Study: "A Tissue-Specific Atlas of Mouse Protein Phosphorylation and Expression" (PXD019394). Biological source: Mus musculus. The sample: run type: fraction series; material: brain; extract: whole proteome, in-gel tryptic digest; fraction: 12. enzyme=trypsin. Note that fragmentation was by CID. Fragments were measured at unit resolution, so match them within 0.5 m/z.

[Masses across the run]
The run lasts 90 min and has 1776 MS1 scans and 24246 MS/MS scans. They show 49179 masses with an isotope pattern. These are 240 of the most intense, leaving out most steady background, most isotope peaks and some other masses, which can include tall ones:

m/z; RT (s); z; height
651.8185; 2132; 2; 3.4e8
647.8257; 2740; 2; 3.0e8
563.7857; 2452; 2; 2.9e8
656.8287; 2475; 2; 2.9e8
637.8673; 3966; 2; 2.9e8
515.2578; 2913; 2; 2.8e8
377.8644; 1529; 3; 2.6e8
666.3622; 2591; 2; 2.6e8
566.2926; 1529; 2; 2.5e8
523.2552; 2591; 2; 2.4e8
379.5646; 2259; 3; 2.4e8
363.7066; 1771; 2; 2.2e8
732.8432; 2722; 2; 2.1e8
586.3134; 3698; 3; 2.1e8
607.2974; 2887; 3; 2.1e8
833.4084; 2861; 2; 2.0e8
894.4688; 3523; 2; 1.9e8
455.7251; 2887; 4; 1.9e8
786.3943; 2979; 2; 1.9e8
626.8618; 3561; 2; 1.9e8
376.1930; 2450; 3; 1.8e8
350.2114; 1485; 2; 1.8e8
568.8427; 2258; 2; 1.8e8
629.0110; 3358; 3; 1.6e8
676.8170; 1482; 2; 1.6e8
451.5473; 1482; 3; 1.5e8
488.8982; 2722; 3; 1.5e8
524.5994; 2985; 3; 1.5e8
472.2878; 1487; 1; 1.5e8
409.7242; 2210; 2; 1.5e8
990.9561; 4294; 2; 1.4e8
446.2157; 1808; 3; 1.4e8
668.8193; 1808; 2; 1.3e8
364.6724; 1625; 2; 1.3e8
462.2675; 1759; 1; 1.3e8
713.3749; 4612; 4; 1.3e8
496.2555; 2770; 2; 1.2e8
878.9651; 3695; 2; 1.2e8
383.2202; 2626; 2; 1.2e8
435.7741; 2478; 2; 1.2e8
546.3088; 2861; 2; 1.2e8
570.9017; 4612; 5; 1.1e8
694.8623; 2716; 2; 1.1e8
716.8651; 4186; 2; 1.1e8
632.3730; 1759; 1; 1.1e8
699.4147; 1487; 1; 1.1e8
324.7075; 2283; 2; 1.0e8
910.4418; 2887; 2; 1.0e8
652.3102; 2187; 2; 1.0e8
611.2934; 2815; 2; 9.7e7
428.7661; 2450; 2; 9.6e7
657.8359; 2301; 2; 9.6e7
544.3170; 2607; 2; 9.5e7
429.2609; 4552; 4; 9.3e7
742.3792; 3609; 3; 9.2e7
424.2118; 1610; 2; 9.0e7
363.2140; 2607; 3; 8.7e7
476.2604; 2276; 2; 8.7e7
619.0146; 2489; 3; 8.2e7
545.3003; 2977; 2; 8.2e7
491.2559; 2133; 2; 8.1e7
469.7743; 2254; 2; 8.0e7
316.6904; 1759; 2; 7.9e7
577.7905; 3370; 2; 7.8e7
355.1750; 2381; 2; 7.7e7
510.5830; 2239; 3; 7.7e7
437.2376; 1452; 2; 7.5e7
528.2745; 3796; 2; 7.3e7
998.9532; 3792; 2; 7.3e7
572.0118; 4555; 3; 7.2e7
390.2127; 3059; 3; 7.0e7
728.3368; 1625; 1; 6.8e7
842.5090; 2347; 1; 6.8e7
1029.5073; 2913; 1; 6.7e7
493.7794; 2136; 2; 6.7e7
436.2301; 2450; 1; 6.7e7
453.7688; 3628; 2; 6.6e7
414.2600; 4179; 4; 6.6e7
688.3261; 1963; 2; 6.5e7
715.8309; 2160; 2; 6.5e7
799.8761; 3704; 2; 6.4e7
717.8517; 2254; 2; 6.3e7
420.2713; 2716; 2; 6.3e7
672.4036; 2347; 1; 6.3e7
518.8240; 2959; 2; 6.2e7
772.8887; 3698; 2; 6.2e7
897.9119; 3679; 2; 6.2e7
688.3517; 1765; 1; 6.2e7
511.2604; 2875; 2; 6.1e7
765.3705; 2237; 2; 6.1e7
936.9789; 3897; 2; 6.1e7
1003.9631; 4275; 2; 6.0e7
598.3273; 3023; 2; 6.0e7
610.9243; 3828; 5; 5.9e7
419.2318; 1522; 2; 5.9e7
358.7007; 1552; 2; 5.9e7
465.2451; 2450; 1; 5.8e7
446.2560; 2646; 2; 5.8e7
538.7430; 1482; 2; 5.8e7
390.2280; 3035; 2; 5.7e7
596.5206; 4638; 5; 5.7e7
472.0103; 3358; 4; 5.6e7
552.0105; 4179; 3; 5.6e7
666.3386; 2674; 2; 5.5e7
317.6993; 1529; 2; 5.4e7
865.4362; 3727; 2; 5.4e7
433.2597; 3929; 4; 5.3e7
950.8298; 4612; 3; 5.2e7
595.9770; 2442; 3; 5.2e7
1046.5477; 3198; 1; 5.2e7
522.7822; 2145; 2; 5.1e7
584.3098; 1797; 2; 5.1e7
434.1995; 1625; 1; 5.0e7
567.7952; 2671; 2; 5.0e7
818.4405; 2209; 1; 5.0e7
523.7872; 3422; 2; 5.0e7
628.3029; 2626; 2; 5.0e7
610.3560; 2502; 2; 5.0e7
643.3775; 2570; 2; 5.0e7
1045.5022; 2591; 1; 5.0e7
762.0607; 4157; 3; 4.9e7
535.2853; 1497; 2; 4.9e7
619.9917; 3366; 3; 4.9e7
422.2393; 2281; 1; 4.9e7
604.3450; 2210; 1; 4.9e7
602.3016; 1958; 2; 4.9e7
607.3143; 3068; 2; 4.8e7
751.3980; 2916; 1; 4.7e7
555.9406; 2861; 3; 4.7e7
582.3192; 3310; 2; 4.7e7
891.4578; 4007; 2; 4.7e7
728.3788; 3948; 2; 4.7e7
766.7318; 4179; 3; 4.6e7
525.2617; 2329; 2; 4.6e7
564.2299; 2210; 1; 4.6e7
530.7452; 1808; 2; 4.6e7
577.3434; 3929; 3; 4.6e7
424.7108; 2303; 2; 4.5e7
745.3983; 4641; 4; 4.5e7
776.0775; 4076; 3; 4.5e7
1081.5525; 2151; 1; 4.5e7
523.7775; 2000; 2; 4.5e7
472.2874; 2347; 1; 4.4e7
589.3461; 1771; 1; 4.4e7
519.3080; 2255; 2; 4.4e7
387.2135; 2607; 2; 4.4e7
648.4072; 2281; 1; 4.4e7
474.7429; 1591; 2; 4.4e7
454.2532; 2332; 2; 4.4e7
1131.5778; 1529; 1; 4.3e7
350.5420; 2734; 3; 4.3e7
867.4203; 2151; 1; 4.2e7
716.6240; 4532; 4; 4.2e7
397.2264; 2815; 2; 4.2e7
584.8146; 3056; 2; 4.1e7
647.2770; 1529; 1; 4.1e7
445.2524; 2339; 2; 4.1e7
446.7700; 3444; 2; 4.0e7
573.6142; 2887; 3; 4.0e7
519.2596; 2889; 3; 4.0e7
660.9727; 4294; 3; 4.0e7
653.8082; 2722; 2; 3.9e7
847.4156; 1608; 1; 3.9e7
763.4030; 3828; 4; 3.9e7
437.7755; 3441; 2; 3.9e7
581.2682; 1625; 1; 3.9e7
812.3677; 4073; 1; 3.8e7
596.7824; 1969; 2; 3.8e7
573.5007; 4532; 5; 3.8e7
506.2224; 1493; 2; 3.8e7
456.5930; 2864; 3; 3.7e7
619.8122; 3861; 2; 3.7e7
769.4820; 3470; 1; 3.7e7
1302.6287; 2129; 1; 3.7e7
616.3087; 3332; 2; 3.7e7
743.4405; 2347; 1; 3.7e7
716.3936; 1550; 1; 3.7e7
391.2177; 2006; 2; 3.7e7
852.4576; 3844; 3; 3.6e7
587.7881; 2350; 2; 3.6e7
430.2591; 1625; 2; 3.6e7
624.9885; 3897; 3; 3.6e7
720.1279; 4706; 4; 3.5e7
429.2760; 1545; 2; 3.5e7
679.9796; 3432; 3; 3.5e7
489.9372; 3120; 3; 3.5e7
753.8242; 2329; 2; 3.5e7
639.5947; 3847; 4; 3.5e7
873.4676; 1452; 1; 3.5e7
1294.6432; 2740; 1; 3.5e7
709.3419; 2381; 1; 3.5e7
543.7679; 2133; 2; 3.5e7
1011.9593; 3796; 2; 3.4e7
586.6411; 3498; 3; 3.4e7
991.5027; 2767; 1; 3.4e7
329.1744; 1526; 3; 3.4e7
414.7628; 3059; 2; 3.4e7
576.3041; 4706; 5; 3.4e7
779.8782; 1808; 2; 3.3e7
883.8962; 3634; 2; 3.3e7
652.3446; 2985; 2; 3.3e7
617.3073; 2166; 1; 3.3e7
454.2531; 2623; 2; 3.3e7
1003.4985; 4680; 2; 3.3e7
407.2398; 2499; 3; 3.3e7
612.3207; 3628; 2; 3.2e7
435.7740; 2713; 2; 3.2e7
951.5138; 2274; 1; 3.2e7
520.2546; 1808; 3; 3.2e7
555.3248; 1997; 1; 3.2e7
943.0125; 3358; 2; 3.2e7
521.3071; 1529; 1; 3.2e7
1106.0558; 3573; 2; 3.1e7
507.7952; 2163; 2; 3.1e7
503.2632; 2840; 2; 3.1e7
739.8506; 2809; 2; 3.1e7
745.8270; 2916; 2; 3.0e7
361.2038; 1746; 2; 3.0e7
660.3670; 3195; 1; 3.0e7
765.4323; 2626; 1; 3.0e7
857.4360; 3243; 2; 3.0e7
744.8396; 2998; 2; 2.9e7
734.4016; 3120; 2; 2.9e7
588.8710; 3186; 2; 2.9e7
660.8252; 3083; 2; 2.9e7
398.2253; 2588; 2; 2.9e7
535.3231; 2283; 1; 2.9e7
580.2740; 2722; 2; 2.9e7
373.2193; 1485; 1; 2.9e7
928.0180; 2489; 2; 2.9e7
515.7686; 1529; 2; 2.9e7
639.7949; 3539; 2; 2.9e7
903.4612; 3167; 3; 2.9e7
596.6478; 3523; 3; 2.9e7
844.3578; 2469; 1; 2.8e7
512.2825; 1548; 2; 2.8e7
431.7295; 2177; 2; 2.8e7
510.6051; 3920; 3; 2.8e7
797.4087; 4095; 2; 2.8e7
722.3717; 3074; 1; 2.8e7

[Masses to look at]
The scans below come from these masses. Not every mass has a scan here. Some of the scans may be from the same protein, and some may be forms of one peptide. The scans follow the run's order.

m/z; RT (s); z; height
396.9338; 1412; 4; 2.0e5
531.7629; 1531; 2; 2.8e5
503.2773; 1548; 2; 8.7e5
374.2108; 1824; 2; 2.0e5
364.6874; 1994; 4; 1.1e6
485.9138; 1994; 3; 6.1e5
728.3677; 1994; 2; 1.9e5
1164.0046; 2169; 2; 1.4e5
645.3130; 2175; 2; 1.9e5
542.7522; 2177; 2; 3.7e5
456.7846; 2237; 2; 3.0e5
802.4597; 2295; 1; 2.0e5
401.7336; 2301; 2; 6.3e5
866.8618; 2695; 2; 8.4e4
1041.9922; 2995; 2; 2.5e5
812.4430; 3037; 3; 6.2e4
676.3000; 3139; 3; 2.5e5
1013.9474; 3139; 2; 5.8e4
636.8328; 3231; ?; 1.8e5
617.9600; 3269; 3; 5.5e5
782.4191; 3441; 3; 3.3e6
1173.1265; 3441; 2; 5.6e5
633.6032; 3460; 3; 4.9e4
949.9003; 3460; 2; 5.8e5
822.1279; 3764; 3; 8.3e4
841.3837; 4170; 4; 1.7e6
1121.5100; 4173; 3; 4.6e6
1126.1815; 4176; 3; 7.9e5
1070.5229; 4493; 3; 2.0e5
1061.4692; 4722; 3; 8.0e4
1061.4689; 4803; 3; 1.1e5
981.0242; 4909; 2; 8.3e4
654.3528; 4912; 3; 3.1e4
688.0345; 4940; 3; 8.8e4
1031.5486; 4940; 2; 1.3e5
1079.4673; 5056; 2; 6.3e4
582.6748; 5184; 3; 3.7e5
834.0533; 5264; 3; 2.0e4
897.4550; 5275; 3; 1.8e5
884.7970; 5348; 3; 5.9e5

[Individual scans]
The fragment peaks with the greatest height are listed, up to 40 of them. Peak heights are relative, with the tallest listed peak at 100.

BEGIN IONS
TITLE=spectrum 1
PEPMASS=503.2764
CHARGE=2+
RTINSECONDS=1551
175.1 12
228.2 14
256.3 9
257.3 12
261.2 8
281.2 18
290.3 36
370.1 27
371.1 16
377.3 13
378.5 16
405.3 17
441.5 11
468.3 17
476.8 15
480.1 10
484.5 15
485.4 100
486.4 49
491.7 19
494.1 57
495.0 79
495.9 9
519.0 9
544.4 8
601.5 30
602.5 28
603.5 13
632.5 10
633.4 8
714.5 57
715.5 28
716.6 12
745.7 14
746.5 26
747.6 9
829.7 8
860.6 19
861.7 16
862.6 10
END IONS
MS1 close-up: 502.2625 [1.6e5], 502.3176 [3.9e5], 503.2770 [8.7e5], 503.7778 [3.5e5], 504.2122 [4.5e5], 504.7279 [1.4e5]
Ion assignments:
ion	m/z
y5	601.5
y6	714.5
b3	405.3
b6	746.5
a3	377.3
p-18^2+	494.1
y6 isotope	715.5
b6 isotope	747.6
Rank 1: MC[Carbamidomethyl]LDILLK (moderate)
Protein: 3222402P14Rik protein (Ppp2r3a, B2RXC8), if the peptide is right

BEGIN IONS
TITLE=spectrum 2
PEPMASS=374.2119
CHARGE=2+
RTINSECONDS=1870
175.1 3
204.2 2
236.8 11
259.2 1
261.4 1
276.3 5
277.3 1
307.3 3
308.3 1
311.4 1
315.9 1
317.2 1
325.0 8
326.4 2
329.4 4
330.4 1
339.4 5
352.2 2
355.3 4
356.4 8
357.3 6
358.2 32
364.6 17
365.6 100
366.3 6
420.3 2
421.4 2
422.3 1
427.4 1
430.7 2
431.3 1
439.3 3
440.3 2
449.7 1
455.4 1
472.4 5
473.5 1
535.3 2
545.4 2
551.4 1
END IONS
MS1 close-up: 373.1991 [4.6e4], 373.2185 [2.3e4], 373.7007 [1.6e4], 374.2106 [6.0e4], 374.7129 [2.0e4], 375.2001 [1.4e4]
Ion assignments: nothing assigned
Rank 1: not identified

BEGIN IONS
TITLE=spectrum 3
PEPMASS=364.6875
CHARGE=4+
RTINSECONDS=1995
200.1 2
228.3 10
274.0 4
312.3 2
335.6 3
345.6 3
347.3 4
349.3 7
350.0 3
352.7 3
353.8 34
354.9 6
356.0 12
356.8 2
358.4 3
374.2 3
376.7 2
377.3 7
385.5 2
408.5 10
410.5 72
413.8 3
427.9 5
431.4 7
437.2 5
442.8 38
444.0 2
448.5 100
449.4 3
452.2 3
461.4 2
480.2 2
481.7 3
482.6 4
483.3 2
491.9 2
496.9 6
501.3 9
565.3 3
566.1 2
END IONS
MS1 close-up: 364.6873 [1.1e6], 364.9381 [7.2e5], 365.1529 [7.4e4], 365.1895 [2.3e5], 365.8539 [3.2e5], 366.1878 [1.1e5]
Ion assignments:
ion	m/z
y2	312.3
y10^3+	410.5
y11^3+	448.5
b2	228.3
b6^2+	356.0
a2	200.1
Rank 1: LNVHMDSIPHHR (very high)
Protein: Thioredoxin reductase-like selenoprotein T (Selenot, P62342)

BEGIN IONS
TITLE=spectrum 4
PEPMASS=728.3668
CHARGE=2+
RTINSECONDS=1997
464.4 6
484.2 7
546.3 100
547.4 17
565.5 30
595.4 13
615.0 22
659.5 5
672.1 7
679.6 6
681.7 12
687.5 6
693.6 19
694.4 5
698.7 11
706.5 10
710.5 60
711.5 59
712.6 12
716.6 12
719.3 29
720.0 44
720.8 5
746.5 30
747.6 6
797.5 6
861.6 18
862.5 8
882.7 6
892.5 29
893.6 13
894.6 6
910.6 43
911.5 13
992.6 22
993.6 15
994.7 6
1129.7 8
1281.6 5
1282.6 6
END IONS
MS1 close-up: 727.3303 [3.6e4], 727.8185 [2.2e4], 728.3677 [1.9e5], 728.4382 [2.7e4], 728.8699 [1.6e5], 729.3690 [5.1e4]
Ion assignments:
ion	m/z
y4	546.3
y5	659.5
y6	746.5
y7	861.6
y8	992.6
y9	1129.7
y9^2+	565.5
y10^2+	615.0
y11^2+	672.1
b4	464.4
b5	595.4
b6	710.5
b7	797.5
b8	910.6
b11	1281.6
b8-18	892.5
p-18^2+	719.3
y4 isotope	547.4
y6 isotope	747.6
y7 isotope	862.5
b8-18 isotope	893.6
b8 isotope	911.5
y8 isotope	993.6
Rank 1: LNVHMDSIPHHR (very high)
Protein: Thioredoxin reductase-like selenoprotein T (Selenot, P62342)

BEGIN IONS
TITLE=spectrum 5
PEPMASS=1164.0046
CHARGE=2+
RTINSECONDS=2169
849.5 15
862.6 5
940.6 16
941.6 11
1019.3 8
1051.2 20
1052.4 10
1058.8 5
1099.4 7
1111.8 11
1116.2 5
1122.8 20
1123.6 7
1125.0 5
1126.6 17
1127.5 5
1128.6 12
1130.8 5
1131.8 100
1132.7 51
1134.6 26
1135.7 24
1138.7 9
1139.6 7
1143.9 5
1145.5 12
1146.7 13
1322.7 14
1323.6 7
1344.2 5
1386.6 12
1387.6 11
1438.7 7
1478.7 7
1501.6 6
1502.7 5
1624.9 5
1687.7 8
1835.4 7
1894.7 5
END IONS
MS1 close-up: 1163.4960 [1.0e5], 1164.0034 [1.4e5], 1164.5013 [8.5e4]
Ion assignments:
ion	m/z
y8	849.5
y10	1138.7
y12	1386.6
y13	1501.6
y15	1687.7
y18^2+	1051.2
b8	940.6
b8 isotope	941.6
y10 isotope	1139.6
y12 isotope	1387.6
y13 isotope	1502.7
Rank 1: PKHEFSVDM[Oxidation]TC[Carbamidomethyl]EGC[Carbamidomethyl]AEAVSR selected as M+1 (high)
Protein: Copper transport protein ATOX1 (Atox1, O08997)

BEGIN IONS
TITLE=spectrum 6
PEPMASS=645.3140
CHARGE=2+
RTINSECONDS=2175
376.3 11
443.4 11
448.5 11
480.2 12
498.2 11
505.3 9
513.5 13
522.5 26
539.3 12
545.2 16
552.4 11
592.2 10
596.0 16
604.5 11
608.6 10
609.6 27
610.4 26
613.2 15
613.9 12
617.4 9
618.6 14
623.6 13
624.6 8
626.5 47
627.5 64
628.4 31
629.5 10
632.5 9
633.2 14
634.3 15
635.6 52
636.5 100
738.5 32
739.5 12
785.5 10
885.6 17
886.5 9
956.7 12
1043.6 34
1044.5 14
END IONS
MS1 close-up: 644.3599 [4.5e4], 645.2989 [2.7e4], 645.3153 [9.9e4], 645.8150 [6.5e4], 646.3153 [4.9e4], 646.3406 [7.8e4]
Ion assignments:
ion	m/z
y4	376.3
y5	539.3
y6	610.4
y8	738.5
y9	885.6
y9^2+	443.4
y10	956.7
y11	1043.6
y11^2+	522.5
y12^2+	596.0
b5	552.4
p-18^2+	636.5
y8 isotope	739.5
y9 isotope	886.5
y11 isotope	1044.5
Rank 1: VFSAM[Oxidation]GAAYGTAK (very high)
Protein: V-type proton ATPase 16 kDa proteolipid subunit c (Atp6v0c, P63082)

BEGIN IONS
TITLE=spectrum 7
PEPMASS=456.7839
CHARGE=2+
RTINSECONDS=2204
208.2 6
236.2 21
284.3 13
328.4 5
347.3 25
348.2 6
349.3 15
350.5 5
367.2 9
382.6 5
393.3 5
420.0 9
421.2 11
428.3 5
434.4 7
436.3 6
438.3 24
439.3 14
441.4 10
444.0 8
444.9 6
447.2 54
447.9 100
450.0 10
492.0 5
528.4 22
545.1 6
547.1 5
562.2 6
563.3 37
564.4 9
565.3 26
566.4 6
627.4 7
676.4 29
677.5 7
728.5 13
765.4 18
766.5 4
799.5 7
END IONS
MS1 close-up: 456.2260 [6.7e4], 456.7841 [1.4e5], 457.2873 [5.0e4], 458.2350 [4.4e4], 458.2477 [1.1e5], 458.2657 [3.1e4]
Ion assignments:
ion	m/z
y6	627.4
y7	728.5
y8^2+	421.2
b5-18	438.3
a5	428.3
p-18^2+	447.9
Rank 1: ALTGLPRGK (moderate)
Protein: 3222402P14Rik protein (Ppp2r3a, B2RXC8), if the peptide is right

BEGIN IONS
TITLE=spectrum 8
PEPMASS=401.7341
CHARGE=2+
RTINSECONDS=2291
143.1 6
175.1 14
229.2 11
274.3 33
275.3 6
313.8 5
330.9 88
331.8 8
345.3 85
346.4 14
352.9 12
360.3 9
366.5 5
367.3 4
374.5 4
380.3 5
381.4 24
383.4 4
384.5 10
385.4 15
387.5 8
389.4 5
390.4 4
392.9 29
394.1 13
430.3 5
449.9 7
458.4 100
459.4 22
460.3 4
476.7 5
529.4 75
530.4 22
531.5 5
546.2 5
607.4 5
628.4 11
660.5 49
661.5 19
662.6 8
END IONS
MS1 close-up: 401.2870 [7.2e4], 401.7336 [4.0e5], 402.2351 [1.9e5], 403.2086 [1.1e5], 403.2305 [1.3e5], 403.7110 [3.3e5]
Ion assignments:
ion	m/z
y2	274.3
y3	345.3
y4	458.4
y5	529.4
b7	628.4
a5	430.3
y1 or a2	175.1
p-18^2+	392.9
y4 isotope	459.4
y5 isotope	530.4
Rank 1: MAAALAVR (high)
Protein: Proteasome subunit beta type-6 (Psmb6, Q60692)

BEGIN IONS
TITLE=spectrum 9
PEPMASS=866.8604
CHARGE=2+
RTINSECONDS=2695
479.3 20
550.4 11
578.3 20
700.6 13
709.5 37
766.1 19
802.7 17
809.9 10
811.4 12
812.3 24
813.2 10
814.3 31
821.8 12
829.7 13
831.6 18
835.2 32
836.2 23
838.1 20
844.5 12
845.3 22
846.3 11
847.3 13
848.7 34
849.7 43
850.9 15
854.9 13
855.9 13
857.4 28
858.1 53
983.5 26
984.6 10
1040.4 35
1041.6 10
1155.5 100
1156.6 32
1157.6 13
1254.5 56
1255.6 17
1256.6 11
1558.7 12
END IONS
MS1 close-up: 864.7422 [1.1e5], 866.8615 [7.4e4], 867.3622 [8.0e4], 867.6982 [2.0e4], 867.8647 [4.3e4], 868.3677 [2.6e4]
Ion assignments:
ion	m/z
y6	811.4
y7	983.5
y8	1040.4
y9	1155.5
y10	1254.5
y11^2+	709.5
y12^2+	766.1
b4	479.3
b5	578.3
b13	1558.7
y4 or a5	550.4
p-18^2+	858.1
y7 isotope	984.6
y8 isotope	1041.6
y9 isotope	1156.6
y10 isotope	1255.6
Rank 1: DSLYVDGD[Carbamidomethyl]C[Carbamidomethyl]TM[Oxidation]DIR (moderate); DSLYVDGDC[Carbamidomethyl]TM[Oxidation]D[Carbamidomethyl]IR (very low)
Protein: Profilin-2 (Pfn2, Q9JJV2)

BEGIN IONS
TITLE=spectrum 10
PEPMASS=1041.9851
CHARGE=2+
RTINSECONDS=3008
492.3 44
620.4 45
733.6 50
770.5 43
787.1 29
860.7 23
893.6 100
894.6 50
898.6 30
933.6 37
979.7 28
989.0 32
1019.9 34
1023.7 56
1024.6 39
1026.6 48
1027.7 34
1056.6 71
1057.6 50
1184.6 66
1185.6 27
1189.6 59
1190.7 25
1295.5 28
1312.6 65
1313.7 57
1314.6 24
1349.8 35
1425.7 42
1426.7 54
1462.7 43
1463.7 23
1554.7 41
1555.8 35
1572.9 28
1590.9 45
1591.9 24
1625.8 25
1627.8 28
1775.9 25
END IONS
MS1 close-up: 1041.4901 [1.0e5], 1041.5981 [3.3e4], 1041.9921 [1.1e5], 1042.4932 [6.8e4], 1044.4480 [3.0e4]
Ion assignments:
ion	m/z
y4	492.3
y5	620.4
y6	733.6
y7	893.6
y8	1056.6
y9	1184.6
y10	1312.6
y11	1425.7
y12	1554.7
y13	1625.8
b8	770.5
b9	898.6
b10	1026.6
b11	1189.6
b12	1349.8
b13	1462.7
b14	1590.9
b16	1775.9
y10-17	1295.5
b14-18	1572.9
y7 isotope	894.6
b10 isotope	1027.7
y8 isotope	1057.6
y9 isotope	1185.6
b11 isotope	1190.7
y10 isotope	1313.7
b13 isotope	1463.7
y12 isotope	1555.8
b14 isotope	1591.9
Rank 1: VSQAAAELQQYC[Carbamidomethyl]IQNAC[Carbamidomethyl]K selected as M+1 (high)
Protein: Guanine nucleotide-binding protein G(I)/G(S)/G(O) subunit gamma-10 (Gng10, Q9CXP8)

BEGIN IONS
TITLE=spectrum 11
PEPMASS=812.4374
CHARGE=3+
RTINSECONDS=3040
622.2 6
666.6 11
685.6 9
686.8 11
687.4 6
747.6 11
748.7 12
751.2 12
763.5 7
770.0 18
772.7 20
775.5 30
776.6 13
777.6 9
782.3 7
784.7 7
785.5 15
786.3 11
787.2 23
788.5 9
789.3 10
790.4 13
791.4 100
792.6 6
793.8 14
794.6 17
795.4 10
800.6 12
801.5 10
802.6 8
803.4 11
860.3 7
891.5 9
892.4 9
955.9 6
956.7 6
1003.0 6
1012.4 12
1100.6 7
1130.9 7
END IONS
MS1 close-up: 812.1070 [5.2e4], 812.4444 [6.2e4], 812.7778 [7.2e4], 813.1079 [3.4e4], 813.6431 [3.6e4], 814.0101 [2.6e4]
Ion assignments:
ion	m/z
y9	1100.6
y13^2+	785.5
y15^2+	891.5
y17^2+	1012.4
b14^2+	790.4
y6-18	782.3
y17-18^2+	1003.0
y19^3+ or b7	751.2
Rank 1: IAN[Deamidated]LLKPDKEIVQDGDHM[Oxidation]IIR (low); IANLLKPDKEIVQDGDHM[Oxidation]IIR selected as M+1 (very low)
Protein: Retinol-binding protein 1 (Rbp1, Q00915), if the peptide is right

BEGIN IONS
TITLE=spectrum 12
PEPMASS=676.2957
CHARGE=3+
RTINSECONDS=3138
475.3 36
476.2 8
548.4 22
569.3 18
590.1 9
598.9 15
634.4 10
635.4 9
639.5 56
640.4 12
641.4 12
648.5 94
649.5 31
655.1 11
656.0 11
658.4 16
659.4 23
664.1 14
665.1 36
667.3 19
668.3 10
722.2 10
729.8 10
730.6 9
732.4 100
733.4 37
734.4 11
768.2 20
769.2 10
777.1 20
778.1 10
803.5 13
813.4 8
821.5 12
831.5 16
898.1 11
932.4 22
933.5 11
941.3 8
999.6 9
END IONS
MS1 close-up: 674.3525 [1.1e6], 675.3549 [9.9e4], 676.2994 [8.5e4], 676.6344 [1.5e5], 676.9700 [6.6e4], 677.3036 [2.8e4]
Ion assignments:
ion	m/z
y5	569.3
y6	732.4
y7	831.5
y13^2+	777.1
b4	475.3
b6	659.4
b9^2+	548.4
b10^2+	598.9
b11^2+	648.5
b12^2+	729.8
y7-18	813.4
b6-18	641.4
b11-18^2+	639.5
b4 isotope	476.2
y6 isotope	733.4
Rank 1: KSC[Carbamidomethyl]VPSC[Carbamidomethyl]FETVYDGYSK (high)
Protein: Ly-6/neurotoxin-like protein 1 (Lynx1, P0DP60)

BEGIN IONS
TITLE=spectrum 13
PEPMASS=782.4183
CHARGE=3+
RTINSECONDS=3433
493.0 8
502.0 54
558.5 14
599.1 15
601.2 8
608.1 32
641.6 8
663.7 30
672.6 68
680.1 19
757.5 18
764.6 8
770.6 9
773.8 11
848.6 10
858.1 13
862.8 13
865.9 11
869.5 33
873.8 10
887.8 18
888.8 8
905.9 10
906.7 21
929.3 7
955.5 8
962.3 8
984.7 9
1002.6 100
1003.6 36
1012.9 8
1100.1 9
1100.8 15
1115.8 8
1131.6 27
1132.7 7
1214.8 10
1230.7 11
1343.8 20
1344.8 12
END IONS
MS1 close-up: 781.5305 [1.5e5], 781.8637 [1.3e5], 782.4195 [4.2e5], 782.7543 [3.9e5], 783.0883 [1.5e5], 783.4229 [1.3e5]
Ion assignments:
ion	m/z
y10	1131.6
y11	1230.7
y12^2+	680.1
y14^2+	773.8
b11	1115.8
b11^2+	558.5
b12	1214.8
b12^2+	608.1
b21^2+	1100.1
y17-18^2+	929.3
b19-18^2+	984.7
b12-18^2+ or b6	599.1
y18^3+ or b13-17^2+	663.7
y10 isotope	1132.7
Rank 1: GNADLQTVMGKVKSVTENINVK (high)
Protein: EF-hand calcium binding domain 3 (Efcab3, A0A1D5RLM8)

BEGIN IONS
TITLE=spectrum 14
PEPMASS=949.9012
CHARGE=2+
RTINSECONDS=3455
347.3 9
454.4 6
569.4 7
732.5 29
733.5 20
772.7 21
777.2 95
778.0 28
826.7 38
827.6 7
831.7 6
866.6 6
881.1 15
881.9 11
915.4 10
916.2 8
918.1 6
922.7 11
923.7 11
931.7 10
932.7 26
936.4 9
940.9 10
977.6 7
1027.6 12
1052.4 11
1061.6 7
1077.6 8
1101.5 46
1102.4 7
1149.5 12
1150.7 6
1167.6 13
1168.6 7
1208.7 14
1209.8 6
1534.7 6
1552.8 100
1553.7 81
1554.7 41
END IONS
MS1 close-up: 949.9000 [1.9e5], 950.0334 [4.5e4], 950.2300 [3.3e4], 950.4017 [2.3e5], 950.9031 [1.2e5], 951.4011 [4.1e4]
Against scan 12, the neutral mass is about 128.08 Da lighter. Recurring here: scan 12's y5, y6, y7 and y13^2+. Shifted by that mass: scan 12's b4 to 347.3 (b3 here).
Ion assignments:
ion	m/z
y4	454.4
y5	569.4
y6	732.5
y7	831.7
y8	932.7
y9	1061.6
y10	1208.7
y13	1552.8
y13^2+	777.2
y14^2+	826.7
b3	347.3
b10	1167.6
y13-18	1534.7
b10-18	1149.5
p-18^2+	940.9
b10-18 isotope	1150.7
b10 isotope	1168.6
y10 isotope	1209.8
y13 isotope	1553.7
Rank 1: SC[Carbamidomethyl]VPSC[Carbamidomethyl]FETVYDGYSK (very high)
Protein: Ly-6/neurotoxin-like protein 1 (Lynx1, P0DP60)

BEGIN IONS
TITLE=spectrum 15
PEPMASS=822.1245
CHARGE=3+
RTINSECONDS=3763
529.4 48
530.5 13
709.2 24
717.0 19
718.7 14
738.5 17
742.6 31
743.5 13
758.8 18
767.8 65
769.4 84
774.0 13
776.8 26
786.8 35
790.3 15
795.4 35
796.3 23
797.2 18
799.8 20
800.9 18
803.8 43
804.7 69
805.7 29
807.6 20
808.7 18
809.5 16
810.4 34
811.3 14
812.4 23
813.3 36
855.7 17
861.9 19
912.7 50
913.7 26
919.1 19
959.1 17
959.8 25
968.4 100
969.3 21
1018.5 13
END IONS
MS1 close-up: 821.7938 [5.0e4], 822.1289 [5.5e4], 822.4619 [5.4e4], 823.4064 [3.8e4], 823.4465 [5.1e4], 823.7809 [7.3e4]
Ion assignments: nothing assigned
Rank 1: no confident match

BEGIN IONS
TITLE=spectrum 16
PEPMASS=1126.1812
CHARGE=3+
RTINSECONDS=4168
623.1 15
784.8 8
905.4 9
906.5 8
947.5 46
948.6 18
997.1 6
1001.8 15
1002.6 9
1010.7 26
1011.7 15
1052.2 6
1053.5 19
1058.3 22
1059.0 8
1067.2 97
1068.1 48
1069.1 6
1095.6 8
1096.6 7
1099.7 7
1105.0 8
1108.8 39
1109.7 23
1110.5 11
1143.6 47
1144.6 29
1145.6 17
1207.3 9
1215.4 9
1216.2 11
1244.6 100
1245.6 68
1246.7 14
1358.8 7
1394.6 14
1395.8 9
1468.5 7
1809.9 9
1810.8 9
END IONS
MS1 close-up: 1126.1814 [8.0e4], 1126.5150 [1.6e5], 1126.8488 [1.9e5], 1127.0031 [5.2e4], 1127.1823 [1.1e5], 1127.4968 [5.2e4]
Ion assignments:
ion	m/z
y8	947.5
y10	1143.6
y11	1244.6
y11^2+	623.1
y14^2+	784.8
y25^2+	1468.5
b16	1809.9
b16^2+	905.4
b18^2+	1010.7
b19^2+	1067.2
b22^2+	1215.4
b18-18^2+	1001.8
b19-18^2+	1058.3
b20-18^2+	1108.8
y8 isotope	948.6
y10 isotope	1144.6
y11 isotope	1245.6
b16 isotope	1810.8
Rank 1: AAADLMTYC[Propionamide]DAHAC[Carbamidomethyl]EDPLITPVPTSENPFR (very low)
Protein: Guanine nucleotide-binding protein G(I)/G(S)/G(O) subunit gamma-3 (Gng3, P63216), if the peptide is right

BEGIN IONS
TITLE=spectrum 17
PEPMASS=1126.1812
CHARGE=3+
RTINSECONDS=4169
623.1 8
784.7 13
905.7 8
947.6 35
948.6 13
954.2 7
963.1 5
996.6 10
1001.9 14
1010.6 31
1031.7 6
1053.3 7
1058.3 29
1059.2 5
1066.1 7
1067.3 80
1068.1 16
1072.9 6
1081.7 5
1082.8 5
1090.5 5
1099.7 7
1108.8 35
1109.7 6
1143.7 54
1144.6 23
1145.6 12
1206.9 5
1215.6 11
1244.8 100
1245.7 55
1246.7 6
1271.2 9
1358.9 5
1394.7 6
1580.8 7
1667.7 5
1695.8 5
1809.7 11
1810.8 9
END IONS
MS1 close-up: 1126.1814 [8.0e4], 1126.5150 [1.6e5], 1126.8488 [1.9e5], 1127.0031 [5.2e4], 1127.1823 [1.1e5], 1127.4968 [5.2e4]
Ion assignments:
ion	m/z
y8	947.6
y10	1143.7
y11	1244.8
y11^2+	623.1
y14^2+	784.7
y19^2+	1090.5
b16	1809.7
b16^2+	905.7
b17^2+	954.2
b18^2+	1010.6
b19^2+	1067.3
b22^2+	1215.6
y19-18^2+	1081.7
b19-18^2+	1058.3
b20-18^2+	1108.8
b22-18^2+	1206.9
b18-18^2+ or b18-17^2+	1001.9
y8 isotope	948.6
y10 isotope	1144.6
y11 isotope	1245.7
b16 isotope	1810.8
Rank 1: AAADLMTYC[Propionamide]DAHAC[Carbamidomethyl]EDPLITPVPTSENPFR (very low)
Protein: Guanine nucleotide-binding protein G(I)/G(S)/G(O) subunit gamma-3 (Gng3, P63216), if the peptide is right

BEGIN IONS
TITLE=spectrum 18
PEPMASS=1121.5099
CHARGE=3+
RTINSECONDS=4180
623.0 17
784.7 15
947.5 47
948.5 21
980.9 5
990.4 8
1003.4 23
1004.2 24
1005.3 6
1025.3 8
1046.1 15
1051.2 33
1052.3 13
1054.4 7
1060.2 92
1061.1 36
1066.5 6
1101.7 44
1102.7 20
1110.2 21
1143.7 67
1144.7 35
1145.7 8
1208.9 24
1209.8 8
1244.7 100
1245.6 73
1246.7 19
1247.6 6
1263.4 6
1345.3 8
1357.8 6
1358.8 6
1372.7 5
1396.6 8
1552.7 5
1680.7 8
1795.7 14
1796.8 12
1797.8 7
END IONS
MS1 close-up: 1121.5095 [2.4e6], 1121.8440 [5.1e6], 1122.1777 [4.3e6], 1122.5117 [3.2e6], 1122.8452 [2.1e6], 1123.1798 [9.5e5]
Ion assignments:
ion	m/z
y8	947.5
y10	1143.7
y11	1244.7
y11^2+	623.0
y12	1357.8
y14^2+	784.7
y23^2+	1345.3
b15	1680.7
b16	1795.7
b18^2+	1003.4
b19^2+	1060.2
b22^2+	1208.9
b20-18^2+	1101.7
y8 isotope	948.5
y10 isotope	1144.7
y11 isotope	1245.6
y12 isotope	1358.8
b16 isotope	1796.8
Rank 1: AAADLMTYC[Carbamidomethyl]DAHAC[Carbamidomethyl]EDPLITPVPTSENPFR (high)
Protein: Guanine nucleotide-binding protein G(I)/G(S)/G(O) subunit gamma-3 (Gng3, P63216)

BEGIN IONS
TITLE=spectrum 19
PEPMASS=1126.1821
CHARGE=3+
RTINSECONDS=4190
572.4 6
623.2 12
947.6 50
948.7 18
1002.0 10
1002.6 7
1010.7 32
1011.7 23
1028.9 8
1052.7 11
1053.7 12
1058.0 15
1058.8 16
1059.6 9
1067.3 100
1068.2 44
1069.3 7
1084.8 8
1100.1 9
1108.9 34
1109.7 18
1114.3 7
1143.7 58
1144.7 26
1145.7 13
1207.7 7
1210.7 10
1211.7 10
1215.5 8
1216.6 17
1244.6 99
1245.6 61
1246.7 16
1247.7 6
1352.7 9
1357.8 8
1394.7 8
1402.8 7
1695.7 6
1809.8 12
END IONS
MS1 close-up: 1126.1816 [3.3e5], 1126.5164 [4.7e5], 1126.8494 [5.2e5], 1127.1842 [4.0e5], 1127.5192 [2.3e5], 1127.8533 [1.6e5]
Ion assignments:
ion	m/z
y8	947.6
y10	1143.7
y10^2+	572.4
y11	1244.6
y11^2+	623.2
y12	1357.8
y18^2+	1028.9
y24^2+	1402.8
b16	1809.8
b18^2+	1010.7
b19^2+	1067.3
b22^2+	1215.5
b19-18^2+	1058.0
b20-18^2+	1108.9
y8 isotope	948.7
y10 isotope	1144.7
y11 isotope	1245.6
Rank 1: AAADLMTYC[Carbamidomethyl]DAHAC[Propionamide]EDPLITPVPTSENPFR (very low)
Protein: Guanine nucleotide-binding protein G(I)/G(S)/G(O) subunit gamma-3 (Gng3, P63216), if the peptide is right

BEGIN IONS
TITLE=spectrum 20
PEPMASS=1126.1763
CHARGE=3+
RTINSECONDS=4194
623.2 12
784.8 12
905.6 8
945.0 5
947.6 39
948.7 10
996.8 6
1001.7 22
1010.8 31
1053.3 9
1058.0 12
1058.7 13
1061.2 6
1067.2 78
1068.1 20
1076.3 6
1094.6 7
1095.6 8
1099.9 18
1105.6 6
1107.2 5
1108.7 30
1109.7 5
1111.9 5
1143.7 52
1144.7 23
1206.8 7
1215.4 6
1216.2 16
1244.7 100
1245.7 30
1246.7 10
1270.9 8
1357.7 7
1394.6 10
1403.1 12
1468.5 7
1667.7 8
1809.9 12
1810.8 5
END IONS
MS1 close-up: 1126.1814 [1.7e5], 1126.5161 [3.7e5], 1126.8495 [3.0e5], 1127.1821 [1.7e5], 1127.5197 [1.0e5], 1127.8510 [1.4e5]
Ion assignments:
ion	m/z
y8	947.6
y10	1143.7
y11	1244.7
y11^2+	623.2
y12	1357.7
y14^2+	784.8
y22^2+	1270.9
y24^2+	1403.1
y25^2+	1468.5
b16	1809.9
b16^2+	905.6
b18^2+	1010.8
b19^2+	1067.2
b10-18	1094.6
b17-18^2+	945.0
b18-18^2+	1001.7
b19-18^2+	1058.0
b20-18^2+	1108.7
b22-18^2+	1206.8
y8 isotope	948.7
y10 isotope	1144.7
y11 isotope	1245.7
b16 isotope	1810.8
Rank 1: AAADLMTYC[Carbamidomethyl]DAHAC[Propionamide]EDPLITPVPTSENPFR (very low)
Protein: Guanine nucleotide-binding protein G(I)/G(S)/G(O) subunit gamma-3 (Gng3, P63216), if the peptide is right

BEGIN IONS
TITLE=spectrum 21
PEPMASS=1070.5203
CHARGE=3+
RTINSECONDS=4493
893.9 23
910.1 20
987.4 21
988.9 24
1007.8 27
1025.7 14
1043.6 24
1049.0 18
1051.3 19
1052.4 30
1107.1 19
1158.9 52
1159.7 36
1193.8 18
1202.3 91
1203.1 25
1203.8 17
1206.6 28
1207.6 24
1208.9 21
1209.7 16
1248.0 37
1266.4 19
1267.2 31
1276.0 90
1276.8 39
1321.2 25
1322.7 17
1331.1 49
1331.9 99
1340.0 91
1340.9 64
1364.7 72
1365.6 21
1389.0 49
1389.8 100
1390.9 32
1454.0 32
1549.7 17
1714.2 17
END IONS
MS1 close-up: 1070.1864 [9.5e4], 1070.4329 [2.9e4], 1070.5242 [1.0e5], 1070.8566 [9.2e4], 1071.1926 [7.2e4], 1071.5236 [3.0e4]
Ion assignments:
ion	m/z
y17^2+	987.4
y20^2+	1158.9
y21^2+	1202.3
y22^2+	1276.0
y24^2+	1389.8
b25^2+	1454.0
y23^3+ or b23^3+	893.9
b26^3+ or y25^3+	988.9
b23^2+ or y23^2+	1340.0
Rank 1: GMGWVQFSSQEELQN[Deamidated]ALQQEHHIIDGVK (very low); GMGWVQFSSQEELQNALQQ[Deamidated]EHHIIDGVK (very low); GMGWVQFSSQEELQNALQQEHHIIDGVK selected as M+1 (very low); GMGWVQFSSQEELQNALQ[Deamidated]QEHHIIDGVK (very low)
Protein: SRA stem-loop-interacting RNA-binding protein, mitochondrial (Slirp, Q9D8T7), if the peptide is right

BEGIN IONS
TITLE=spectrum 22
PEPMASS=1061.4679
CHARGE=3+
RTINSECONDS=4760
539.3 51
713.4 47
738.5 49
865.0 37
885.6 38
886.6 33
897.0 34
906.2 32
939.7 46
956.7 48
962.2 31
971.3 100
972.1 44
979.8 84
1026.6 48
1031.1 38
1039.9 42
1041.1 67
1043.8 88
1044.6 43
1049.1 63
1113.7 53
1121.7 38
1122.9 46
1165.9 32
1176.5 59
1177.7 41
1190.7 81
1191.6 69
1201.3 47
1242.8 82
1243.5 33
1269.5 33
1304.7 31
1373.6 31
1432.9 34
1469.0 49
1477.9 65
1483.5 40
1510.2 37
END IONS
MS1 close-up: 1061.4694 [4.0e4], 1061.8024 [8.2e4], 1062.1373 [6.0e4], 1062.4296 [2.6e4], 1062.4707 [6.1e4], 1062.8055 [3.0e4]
Against scan 6, the neutral mass is about 1892.77 Da heavier. Shared peaks include scan 6's y5, y8, y9, y10 and y11.
Ion assignments:
ion	m/z
y5	539.3
y8	738.5
y9	885.6
y10	956.7
y11	1043.8
y12	1190.7
y20^2+	971.3
y22^2+	1049.1
y23^2+	1122.9
y29^2+	1477.9
b8	939.7
b11	1242.8
b12	1373.6
b28^2+	1432.9
b29^2+	1483.5
y11 isotope	1044.6
y12 isotope	1191.6
Rank 1: NNPEYSSFFGVMGASSAM[Oxidation]VFSAM[Oxidation]GAAYGTAK (moderate); NNPEYSSFFGVM[Oxidation]GASSAMVFSAM[Oxidation]GAAYGTAK (very low)
Protein: V-type proton ATPase 16 kDa proteolipid subunit c (Atp6v0c, P63082)

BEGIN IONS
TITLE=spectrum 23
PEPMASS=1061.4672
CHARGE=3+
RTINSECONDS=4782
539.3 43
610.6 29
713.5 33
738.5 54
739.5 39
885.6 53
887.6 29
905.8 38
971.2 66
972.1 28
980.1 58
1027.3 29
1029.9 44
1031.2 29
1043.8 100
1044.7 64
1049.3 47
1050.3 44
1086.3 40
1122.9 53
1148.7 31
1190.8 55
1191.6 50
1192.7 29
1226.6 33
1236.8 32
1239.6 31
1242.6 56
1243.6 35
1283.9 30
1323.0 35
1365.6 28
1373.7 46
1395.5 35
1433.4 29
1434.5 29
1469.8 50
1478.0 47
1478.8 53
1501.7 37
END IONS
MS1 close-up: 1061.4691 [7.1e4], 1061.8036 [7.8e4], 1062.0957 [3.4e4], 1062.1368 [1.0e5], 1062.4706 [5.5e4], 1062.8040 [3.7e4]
Compared with scan 6, the neutral mass is about 1892.77 Da heavier. The peaks in common include scan 6's y5, y8, y9 and y11.
Ion assignments:
ion	m/z
y5	539.3
y8	738.5
y9	885.6
y11	1043.8
y12	1190.8
y19^2+	905.8
y20^2+	971.2
y22^2+	1049.3
y23^2+	1122.9
y25^2+	1239.6
y29^2+	1478.0
b11	1242.6
b12	1373.7
b14	1501.7
b26^2+	1323.0
y11 isotope	1044.7
y12 isotope	1191.6
b11 isotope	1243.6
Rank 1: NNPEYSSFFGVMGASSAM[Oxidation]VFSAM[Oxidation]GAAYGTAK (moderate); NNPEYSSFFGVM[Oxidation]GASSAMVFSAM[Oxidation]GAAYGTAK (very low)
Protein: V-type proton ATPase 16 kDa proteolipid subunit c (Atp6v0c, P63082)

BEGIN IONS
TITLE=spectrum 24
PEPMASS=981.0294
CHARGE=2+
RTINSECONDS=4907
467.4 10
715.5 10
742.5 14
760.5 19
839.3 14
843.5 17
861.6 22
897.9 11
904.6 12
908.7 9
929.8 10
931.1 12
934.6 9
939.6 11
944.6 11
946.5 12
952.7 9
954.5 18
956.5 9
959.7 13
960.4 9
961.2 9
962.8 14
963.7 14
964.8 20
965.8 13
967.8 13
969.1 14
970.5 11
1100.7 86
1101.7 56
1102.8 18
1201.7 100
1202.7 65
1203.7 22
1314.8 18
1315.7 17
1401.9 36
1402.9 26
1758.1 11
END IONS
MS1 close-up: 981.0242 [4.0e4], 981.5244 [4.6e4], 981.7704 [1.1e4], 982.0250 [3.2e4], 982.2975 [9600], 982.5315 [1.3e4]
Ion assignments:
ion	m/z
y8	904.6
y10	1100.7
y11	1201.7
y12	1314.8
y13	1401.9
y15^2+	839.3
b8	760.5
b9	861.6
b17	1758.1
b8-18	742.5
b9-18	843.5
y10 isotope	1101.7
y11 isotope	1202.7
y12 isotope	1315.7
y13 isotope	1402.9
Rank 1: AGGVFQSITPVEIDMIVGK (high)
Protein: Profilin-2 (Pfn2, Q9JJV2)

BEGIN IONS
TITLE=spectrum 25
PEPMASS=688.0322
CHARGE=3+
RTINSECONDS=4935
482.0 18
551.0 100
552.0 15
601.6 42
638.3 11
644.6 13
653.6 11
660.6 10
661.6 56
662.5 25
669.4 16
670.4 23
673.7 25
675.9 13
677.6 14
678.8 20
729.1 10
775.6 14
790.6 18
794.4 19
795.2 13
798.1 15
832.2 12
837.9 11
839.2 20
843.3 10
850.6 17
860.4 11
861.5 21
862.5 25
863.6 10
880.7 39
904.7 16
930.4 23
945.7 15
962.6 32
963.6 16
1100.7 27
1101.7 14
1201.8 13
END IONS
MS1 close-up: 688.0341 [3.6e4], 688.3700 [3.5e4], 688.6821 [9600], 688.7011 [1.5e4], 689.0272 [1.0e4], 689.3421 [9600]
Against scan 24, this peptide measures about 101.03 Da heavier. The peaks in common include that scan's y8, y10, y11 and y15^2+. Shifted by that mass: scan 24's b8 to 861.5 (b9 here), b9 to 962.6 (b10 here).
Ion assignments:
ion	m/z
y7	775.6
y8	904.7
y10	1100.7
y10^2+	551.0
y11	1201.8
y11^2+	601.6
y15^2+	839.2
y18^2+	945.7
b7	661.6
b9	861.5
b10	962.6
b10^2+	482.0
b13^2+	644.6
b17^2+	880.7
b18^2+	930.4
b10 isotope	963.6
y10 isotope	1101.7
Rank 1: TAGGVFQSITPVEIDMIVGK (high)
Protein: Profilin-2 (Pfn2, Q9JJV2)

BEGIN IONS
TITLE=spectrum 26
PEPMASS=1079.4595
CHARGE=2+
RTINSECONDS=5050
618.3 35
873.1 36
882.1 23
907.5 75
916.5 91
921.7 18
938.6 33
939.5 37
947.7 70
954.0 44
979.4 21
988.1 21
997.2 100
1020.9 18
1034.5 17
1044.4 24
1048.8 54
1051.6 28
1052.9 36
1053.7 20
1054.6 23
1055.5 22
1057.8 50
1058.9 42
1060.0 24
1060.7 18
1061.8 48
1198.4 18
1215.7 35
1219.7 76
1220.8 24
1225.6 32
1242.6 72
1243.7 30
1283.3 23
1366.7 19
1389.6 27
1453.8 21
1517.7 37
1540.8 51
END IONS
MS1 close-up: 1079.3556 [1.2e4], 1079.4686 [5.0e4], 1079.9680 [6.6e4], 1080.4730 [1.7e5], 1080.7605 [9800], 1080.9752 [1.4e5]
Ion assignments:
ion	m/z
y9	916.5
y12	1219.7
y13	1366.7
y14	1453.8
y15	1540.8
b5	618.3
b8	939.5
b11	1242.6
b12	1389.6
b14	1517.7
y11-18	1054.6
y12 isotope	1220.8
b11 isotope	1243.7
Rank 1: NNPEYSSFFGVM[Oxidation]GASSAMVF (high)
Protein: V-type proton ATPase 16 kDa proteolipid subunit c (Atp6v0c, P63082)

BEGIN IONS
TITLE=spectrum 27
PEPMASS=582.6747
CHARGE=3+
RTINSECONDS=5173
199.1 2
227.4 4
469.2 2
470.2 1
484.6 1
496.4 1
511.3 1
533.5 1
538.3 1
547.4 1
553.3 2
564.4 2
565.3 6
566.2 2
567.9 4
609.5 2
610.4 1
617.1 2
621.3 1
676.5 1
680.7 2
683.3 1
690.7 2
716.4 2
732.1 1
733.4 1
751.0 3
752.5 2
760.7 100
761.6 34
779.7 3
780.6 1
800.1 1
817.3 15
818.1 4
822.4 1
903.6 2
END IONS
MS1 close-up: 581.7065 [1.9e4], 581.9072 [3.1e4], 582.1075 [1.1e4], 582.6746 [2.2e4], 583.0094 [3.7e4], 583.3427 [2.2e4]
Ion assignments:
ion	m/z
y14^2+	760.7
y15^2+	817.3
b2	227.4
b9^2+	469.2
b7-18	690.7
Rank 1: ILVAVLVMPSPEGRHK (moderate)
Protein: Olfactory receptor (Or10al7, Q8VEY1), if the peptide is right

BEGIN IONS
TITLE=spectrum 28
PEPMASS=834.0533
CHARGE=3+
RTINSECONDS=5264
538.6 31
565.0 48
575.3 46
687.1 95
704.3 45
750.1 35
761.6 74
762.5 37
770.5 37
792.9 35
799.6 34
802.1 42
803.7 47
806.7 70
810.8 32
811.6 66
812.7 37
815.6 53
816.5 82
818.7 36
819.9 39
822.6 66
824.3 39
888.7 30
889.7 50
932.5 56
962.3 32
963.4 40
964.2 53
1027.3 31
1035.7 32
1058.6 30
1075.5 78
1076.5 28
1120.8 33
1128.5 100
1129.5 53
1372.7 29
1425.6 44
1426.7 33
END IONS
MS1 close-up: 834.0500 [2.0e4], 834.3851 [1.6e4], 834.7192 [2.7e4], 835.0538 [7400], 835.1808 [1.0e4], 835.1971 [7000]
Ion assignments:
ion	m/z
y5	575.3
y6	761.6
y8	1075.5
y11	1372.7
y11^2+	687.1
y15^2+	888.7
y16^2+	962.3
y17^2+	1035.7
b10	1128.5
b10^2+	565.0
b13	1425.6
b14^2+	806.7
b16^2+	963.4
b19^2+	1120.8
y8-17	1058.6
y6 isotope	762.5
y8 isotope	1076.5
b10 isotope	1129.5
b13 isotope	1426.7
Rank 1: DPFAFFGM[Oxidation]QAPSIWQWGQENK (high)
Protein: Thioredoxin reductase-like selenoprotein T (Selenot, P62342)

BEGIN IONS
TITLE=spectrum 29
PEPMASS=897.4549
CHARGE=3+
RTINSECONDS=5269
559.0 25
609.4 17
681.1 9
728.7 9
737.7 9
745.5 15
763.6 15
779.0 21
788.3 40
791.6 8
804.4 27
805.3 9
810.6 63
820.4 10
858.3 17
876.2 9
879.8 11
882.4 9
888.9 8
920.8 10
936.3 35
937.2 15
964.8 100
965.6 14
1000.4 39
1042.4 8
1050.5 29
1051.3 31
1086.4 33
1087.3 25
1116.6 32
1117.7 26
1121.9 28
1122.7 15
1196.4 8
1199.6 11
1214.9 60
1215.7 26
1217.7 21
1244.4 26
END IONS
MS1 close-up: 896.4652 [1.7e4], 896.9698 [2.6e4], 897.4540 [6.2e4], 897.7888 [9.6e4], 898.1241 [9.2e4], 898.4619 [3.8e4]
Ion assignments: nothing assigned
Rank 1: unidentified

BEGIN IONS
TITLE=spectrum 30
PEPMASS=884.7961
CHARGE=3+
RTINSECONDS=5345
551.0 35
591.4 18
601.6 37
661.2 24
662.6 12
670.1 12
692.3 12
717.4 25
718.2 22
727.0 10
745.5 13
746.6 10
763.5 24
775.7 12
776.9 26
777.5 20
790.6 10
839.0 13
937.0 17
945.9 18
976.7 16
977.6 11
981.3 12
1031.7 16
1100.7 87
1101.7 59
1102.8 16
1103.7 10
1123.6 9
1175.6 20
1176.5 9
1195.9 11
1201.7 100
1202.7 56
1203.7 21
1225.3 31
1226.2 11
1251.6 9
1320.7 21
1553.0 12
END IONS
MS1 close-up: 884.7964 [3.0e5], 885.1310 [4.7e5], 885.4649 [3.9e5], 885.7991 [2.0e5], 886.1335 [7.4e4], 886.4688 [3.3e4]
Relative to scan 25, the neutral mass is about 590.29 Da heavier. The peaks in common include that scan's y7, y10, y10^2+, y11, y11^2+, y15^2+ and y18^2+. Moved by the same mass, divided by the ion's charge: scan 25's b7 to 1251.6 (b12 here), b10 to 1553.0 (b15 here), b10^2+ to 776.9 (b15^2+ here), b17^2+ to 1175.6 (b22^2+ here), b18^2+ to 1225.3 (b23^2+ here).
Ion assignments:
ion	m/z
y6	662.6
y7	775.7
y10	1100.7
y10^2+	551.0
y11	1201.7
y11^2+	601.6
y15^2+	839.0
y18^2+	945.9
y19^2+	981.3
y20^2+	1031.7
y23^2+	1195.9
b5	591.4
b6	692.3
b7	763.5
b10	976.7
b11	1123.6
b12	1251.6
b13^2+	670.1
b15	1553.0
b15^2+	776.9
b22^2+	1175.6
b23^2+	1225.3
b7-18	745.5
b13-18	1320.7
b10 isotope	977.6
y10 isotope	1101.7
y11 isotope	1202.7
Rank 1: YVWAATAGGVFQSITPVEIDMIVGK (very high)
Protein: Profilin-2 (Pfn2, Q9JJV2)

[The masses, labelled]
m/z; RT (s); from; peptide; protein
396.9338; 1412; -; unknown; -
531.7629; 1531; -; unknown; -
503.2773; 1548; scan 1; MC[Carbamidomethyl]LDILLK (uncertain); Ppp2r3a, if the peptide is right
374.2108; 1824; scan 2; unknown; -
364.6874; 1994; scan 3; LNVHMDSIPHHR; Selenot
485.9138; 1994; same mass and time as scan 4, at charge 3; LNVHMDSIPHHR; Selenot
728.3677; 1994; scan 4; LNVHMDSIPHHR; Selenot
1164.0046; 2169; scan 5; PKHEFSVDM[Oxidation]TC[Carbamidomethyl]EGC[Carbamidomethyl]AEAVSR selected as M+1; Atox1
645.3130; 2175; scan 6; VFSAM[Oxidation]GAAYGTAK; Atp6v0c
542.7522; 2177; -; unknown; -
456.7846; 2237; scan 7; ALTGLPRGK (uncertain); Ppp2r3a, if the peptide is right
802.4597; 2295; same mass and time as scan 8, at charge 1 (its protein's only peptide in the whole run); MAAALAVR; Psmb6 (rests on one peptide)
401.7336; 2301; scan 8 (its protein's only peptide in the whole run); MAAALAVR; Psmb6 (rests on one peptide)
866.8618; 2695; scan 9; DSLYVDGD[Carbamidomethyl]C[Carbamidomethyl]TM[Oxidation]DIR (site uncertain); Pfn2
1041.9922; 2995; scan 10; VSQAAAELQQYC[Carbamidomethyl]IQNAC[Carbamidomethyl]K selected as M+1; Gng10
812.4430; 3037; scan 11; IAN[Deamidated]LLKPDKEIVQDGDHM[Oxidation]IIR (only a guess); Rbp1, if the peptide is right
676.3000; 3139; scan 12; KSC[Carbamidomethyl]VPSC[Carbamidomethyl]FETVYDGYSK; Lynx1
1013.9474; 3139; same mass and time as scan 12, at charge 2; KSC[Carbamidomethyl]VPSC[Carbamidomethyl]FETVYDGYSK; Lynx1
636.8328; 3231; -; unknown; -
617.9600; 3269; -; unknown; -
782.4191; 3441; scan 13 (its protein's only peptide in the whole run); GNADLQTVMGKVKSVTENINVK; Efcab3 (rests on one peptide)
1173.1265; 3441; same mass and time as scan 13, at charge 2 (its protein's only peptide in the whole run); GNADLQTVMGKVKSVTENINVK; Efcab3 (rests on one peptide)
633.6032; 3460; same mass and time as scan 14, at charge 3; SC[Carbamidomethyl]VPSC[Carbamidomethyl]FETVYDGYSK; Lynx1
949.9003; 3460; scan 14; SC[Carbamidomethyl]VPSC[Carbamidomethyl]FETVYDGYSK; Lynx1
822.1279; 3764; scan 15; unknown; -
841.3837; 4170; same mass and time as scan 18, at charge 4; AAADLMTYC[Carbamidomethyl]DAHAC[Carbamidomethyl]EDPLITPVPTSENPFR; Gng3
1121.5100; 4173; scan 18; AAADLMTYC[Carbamidomethyl]DAHAC[Carbamidomethyl]EDPLITPVPTSENPFR; Gng3
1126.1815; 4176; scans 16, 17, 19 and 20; AAADLMTYC[Carbamidomethyl]DAHAC[Propionamide]EDPLITPVPTSENPFR (only a guess); Gng3, if the peptide is right
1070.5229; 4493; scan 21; GMGWVQFSSQEELQN[Deamidated]ALQQEHHIIDGVK (only a guess); Slirp, if the peptide is right
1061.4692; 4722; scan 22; NNPEYSSFFGVMGASSAM[Oxidation]VFSAM[Oxidation]GAAYGTAK (site uncertain); Atp6v0c
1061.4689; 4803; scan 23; NNPEYSSFFGVMGASSAM[Oxidation]VFSAM[Oxidation]GAAYGTAK (site uncertain); Atp6v0c
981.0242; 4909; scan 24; AGGVFQSITPVEIDMIVGK; Pfn2
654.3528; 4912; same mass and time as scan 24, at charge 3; AGGVFQSITPVEIDMIVGK; Pfn2
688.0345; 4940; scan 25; TAGGVFQSITPVEIDMIVGK; Pfn2
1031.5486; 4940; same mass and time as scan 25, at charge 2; TAGGVFQSITPVEIDMIVGK; Pfn2
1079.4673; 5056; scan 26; NNPEYSSFFGVM[Oxidation]GASSAMVF; Atp6v0c
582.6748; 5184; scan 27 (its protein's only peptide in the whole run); ILVAVLVMPSPEGRHK (uncertain); Or10al7, if the peptide is right (rests on one peptide)
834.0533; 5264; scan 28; DPFAFFGM[Oxidation]QAPSIWQWGQENK; Selenot
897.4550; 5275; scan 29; unknown; -
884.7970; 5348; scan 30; YVWAATAGGVFQSITPVEIDMIVGK; Pfn2

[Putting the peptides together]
- Scans 3, 4 and 28: 2 peptides of Thioredoxin reductase-like selenoprotein T (Selenot, P62342). These scans cover residues 105-125 and 183-194 of its 195 residues.
- Scans 6, 22, 23 and 26: 3 peptides of V-type proton ATPase 16 kDa proteolipid subunit c (Atp6v0c, P63082). These scans cover residues 6-36 of its 155 residues.
- Scans 9, 24, 25 and 30: 4 peptides of Profilin-2 (Pfn2, Q9JJV2). These scans cover residues 30-54 and 76-89 of its 140 residues.
- Scans 12 and 14: 2 peptides of Ly-6/neurotoxin-like protein 1 (Lynx1, P0DP60). These scans cover residues 62-78 of its 116 residues.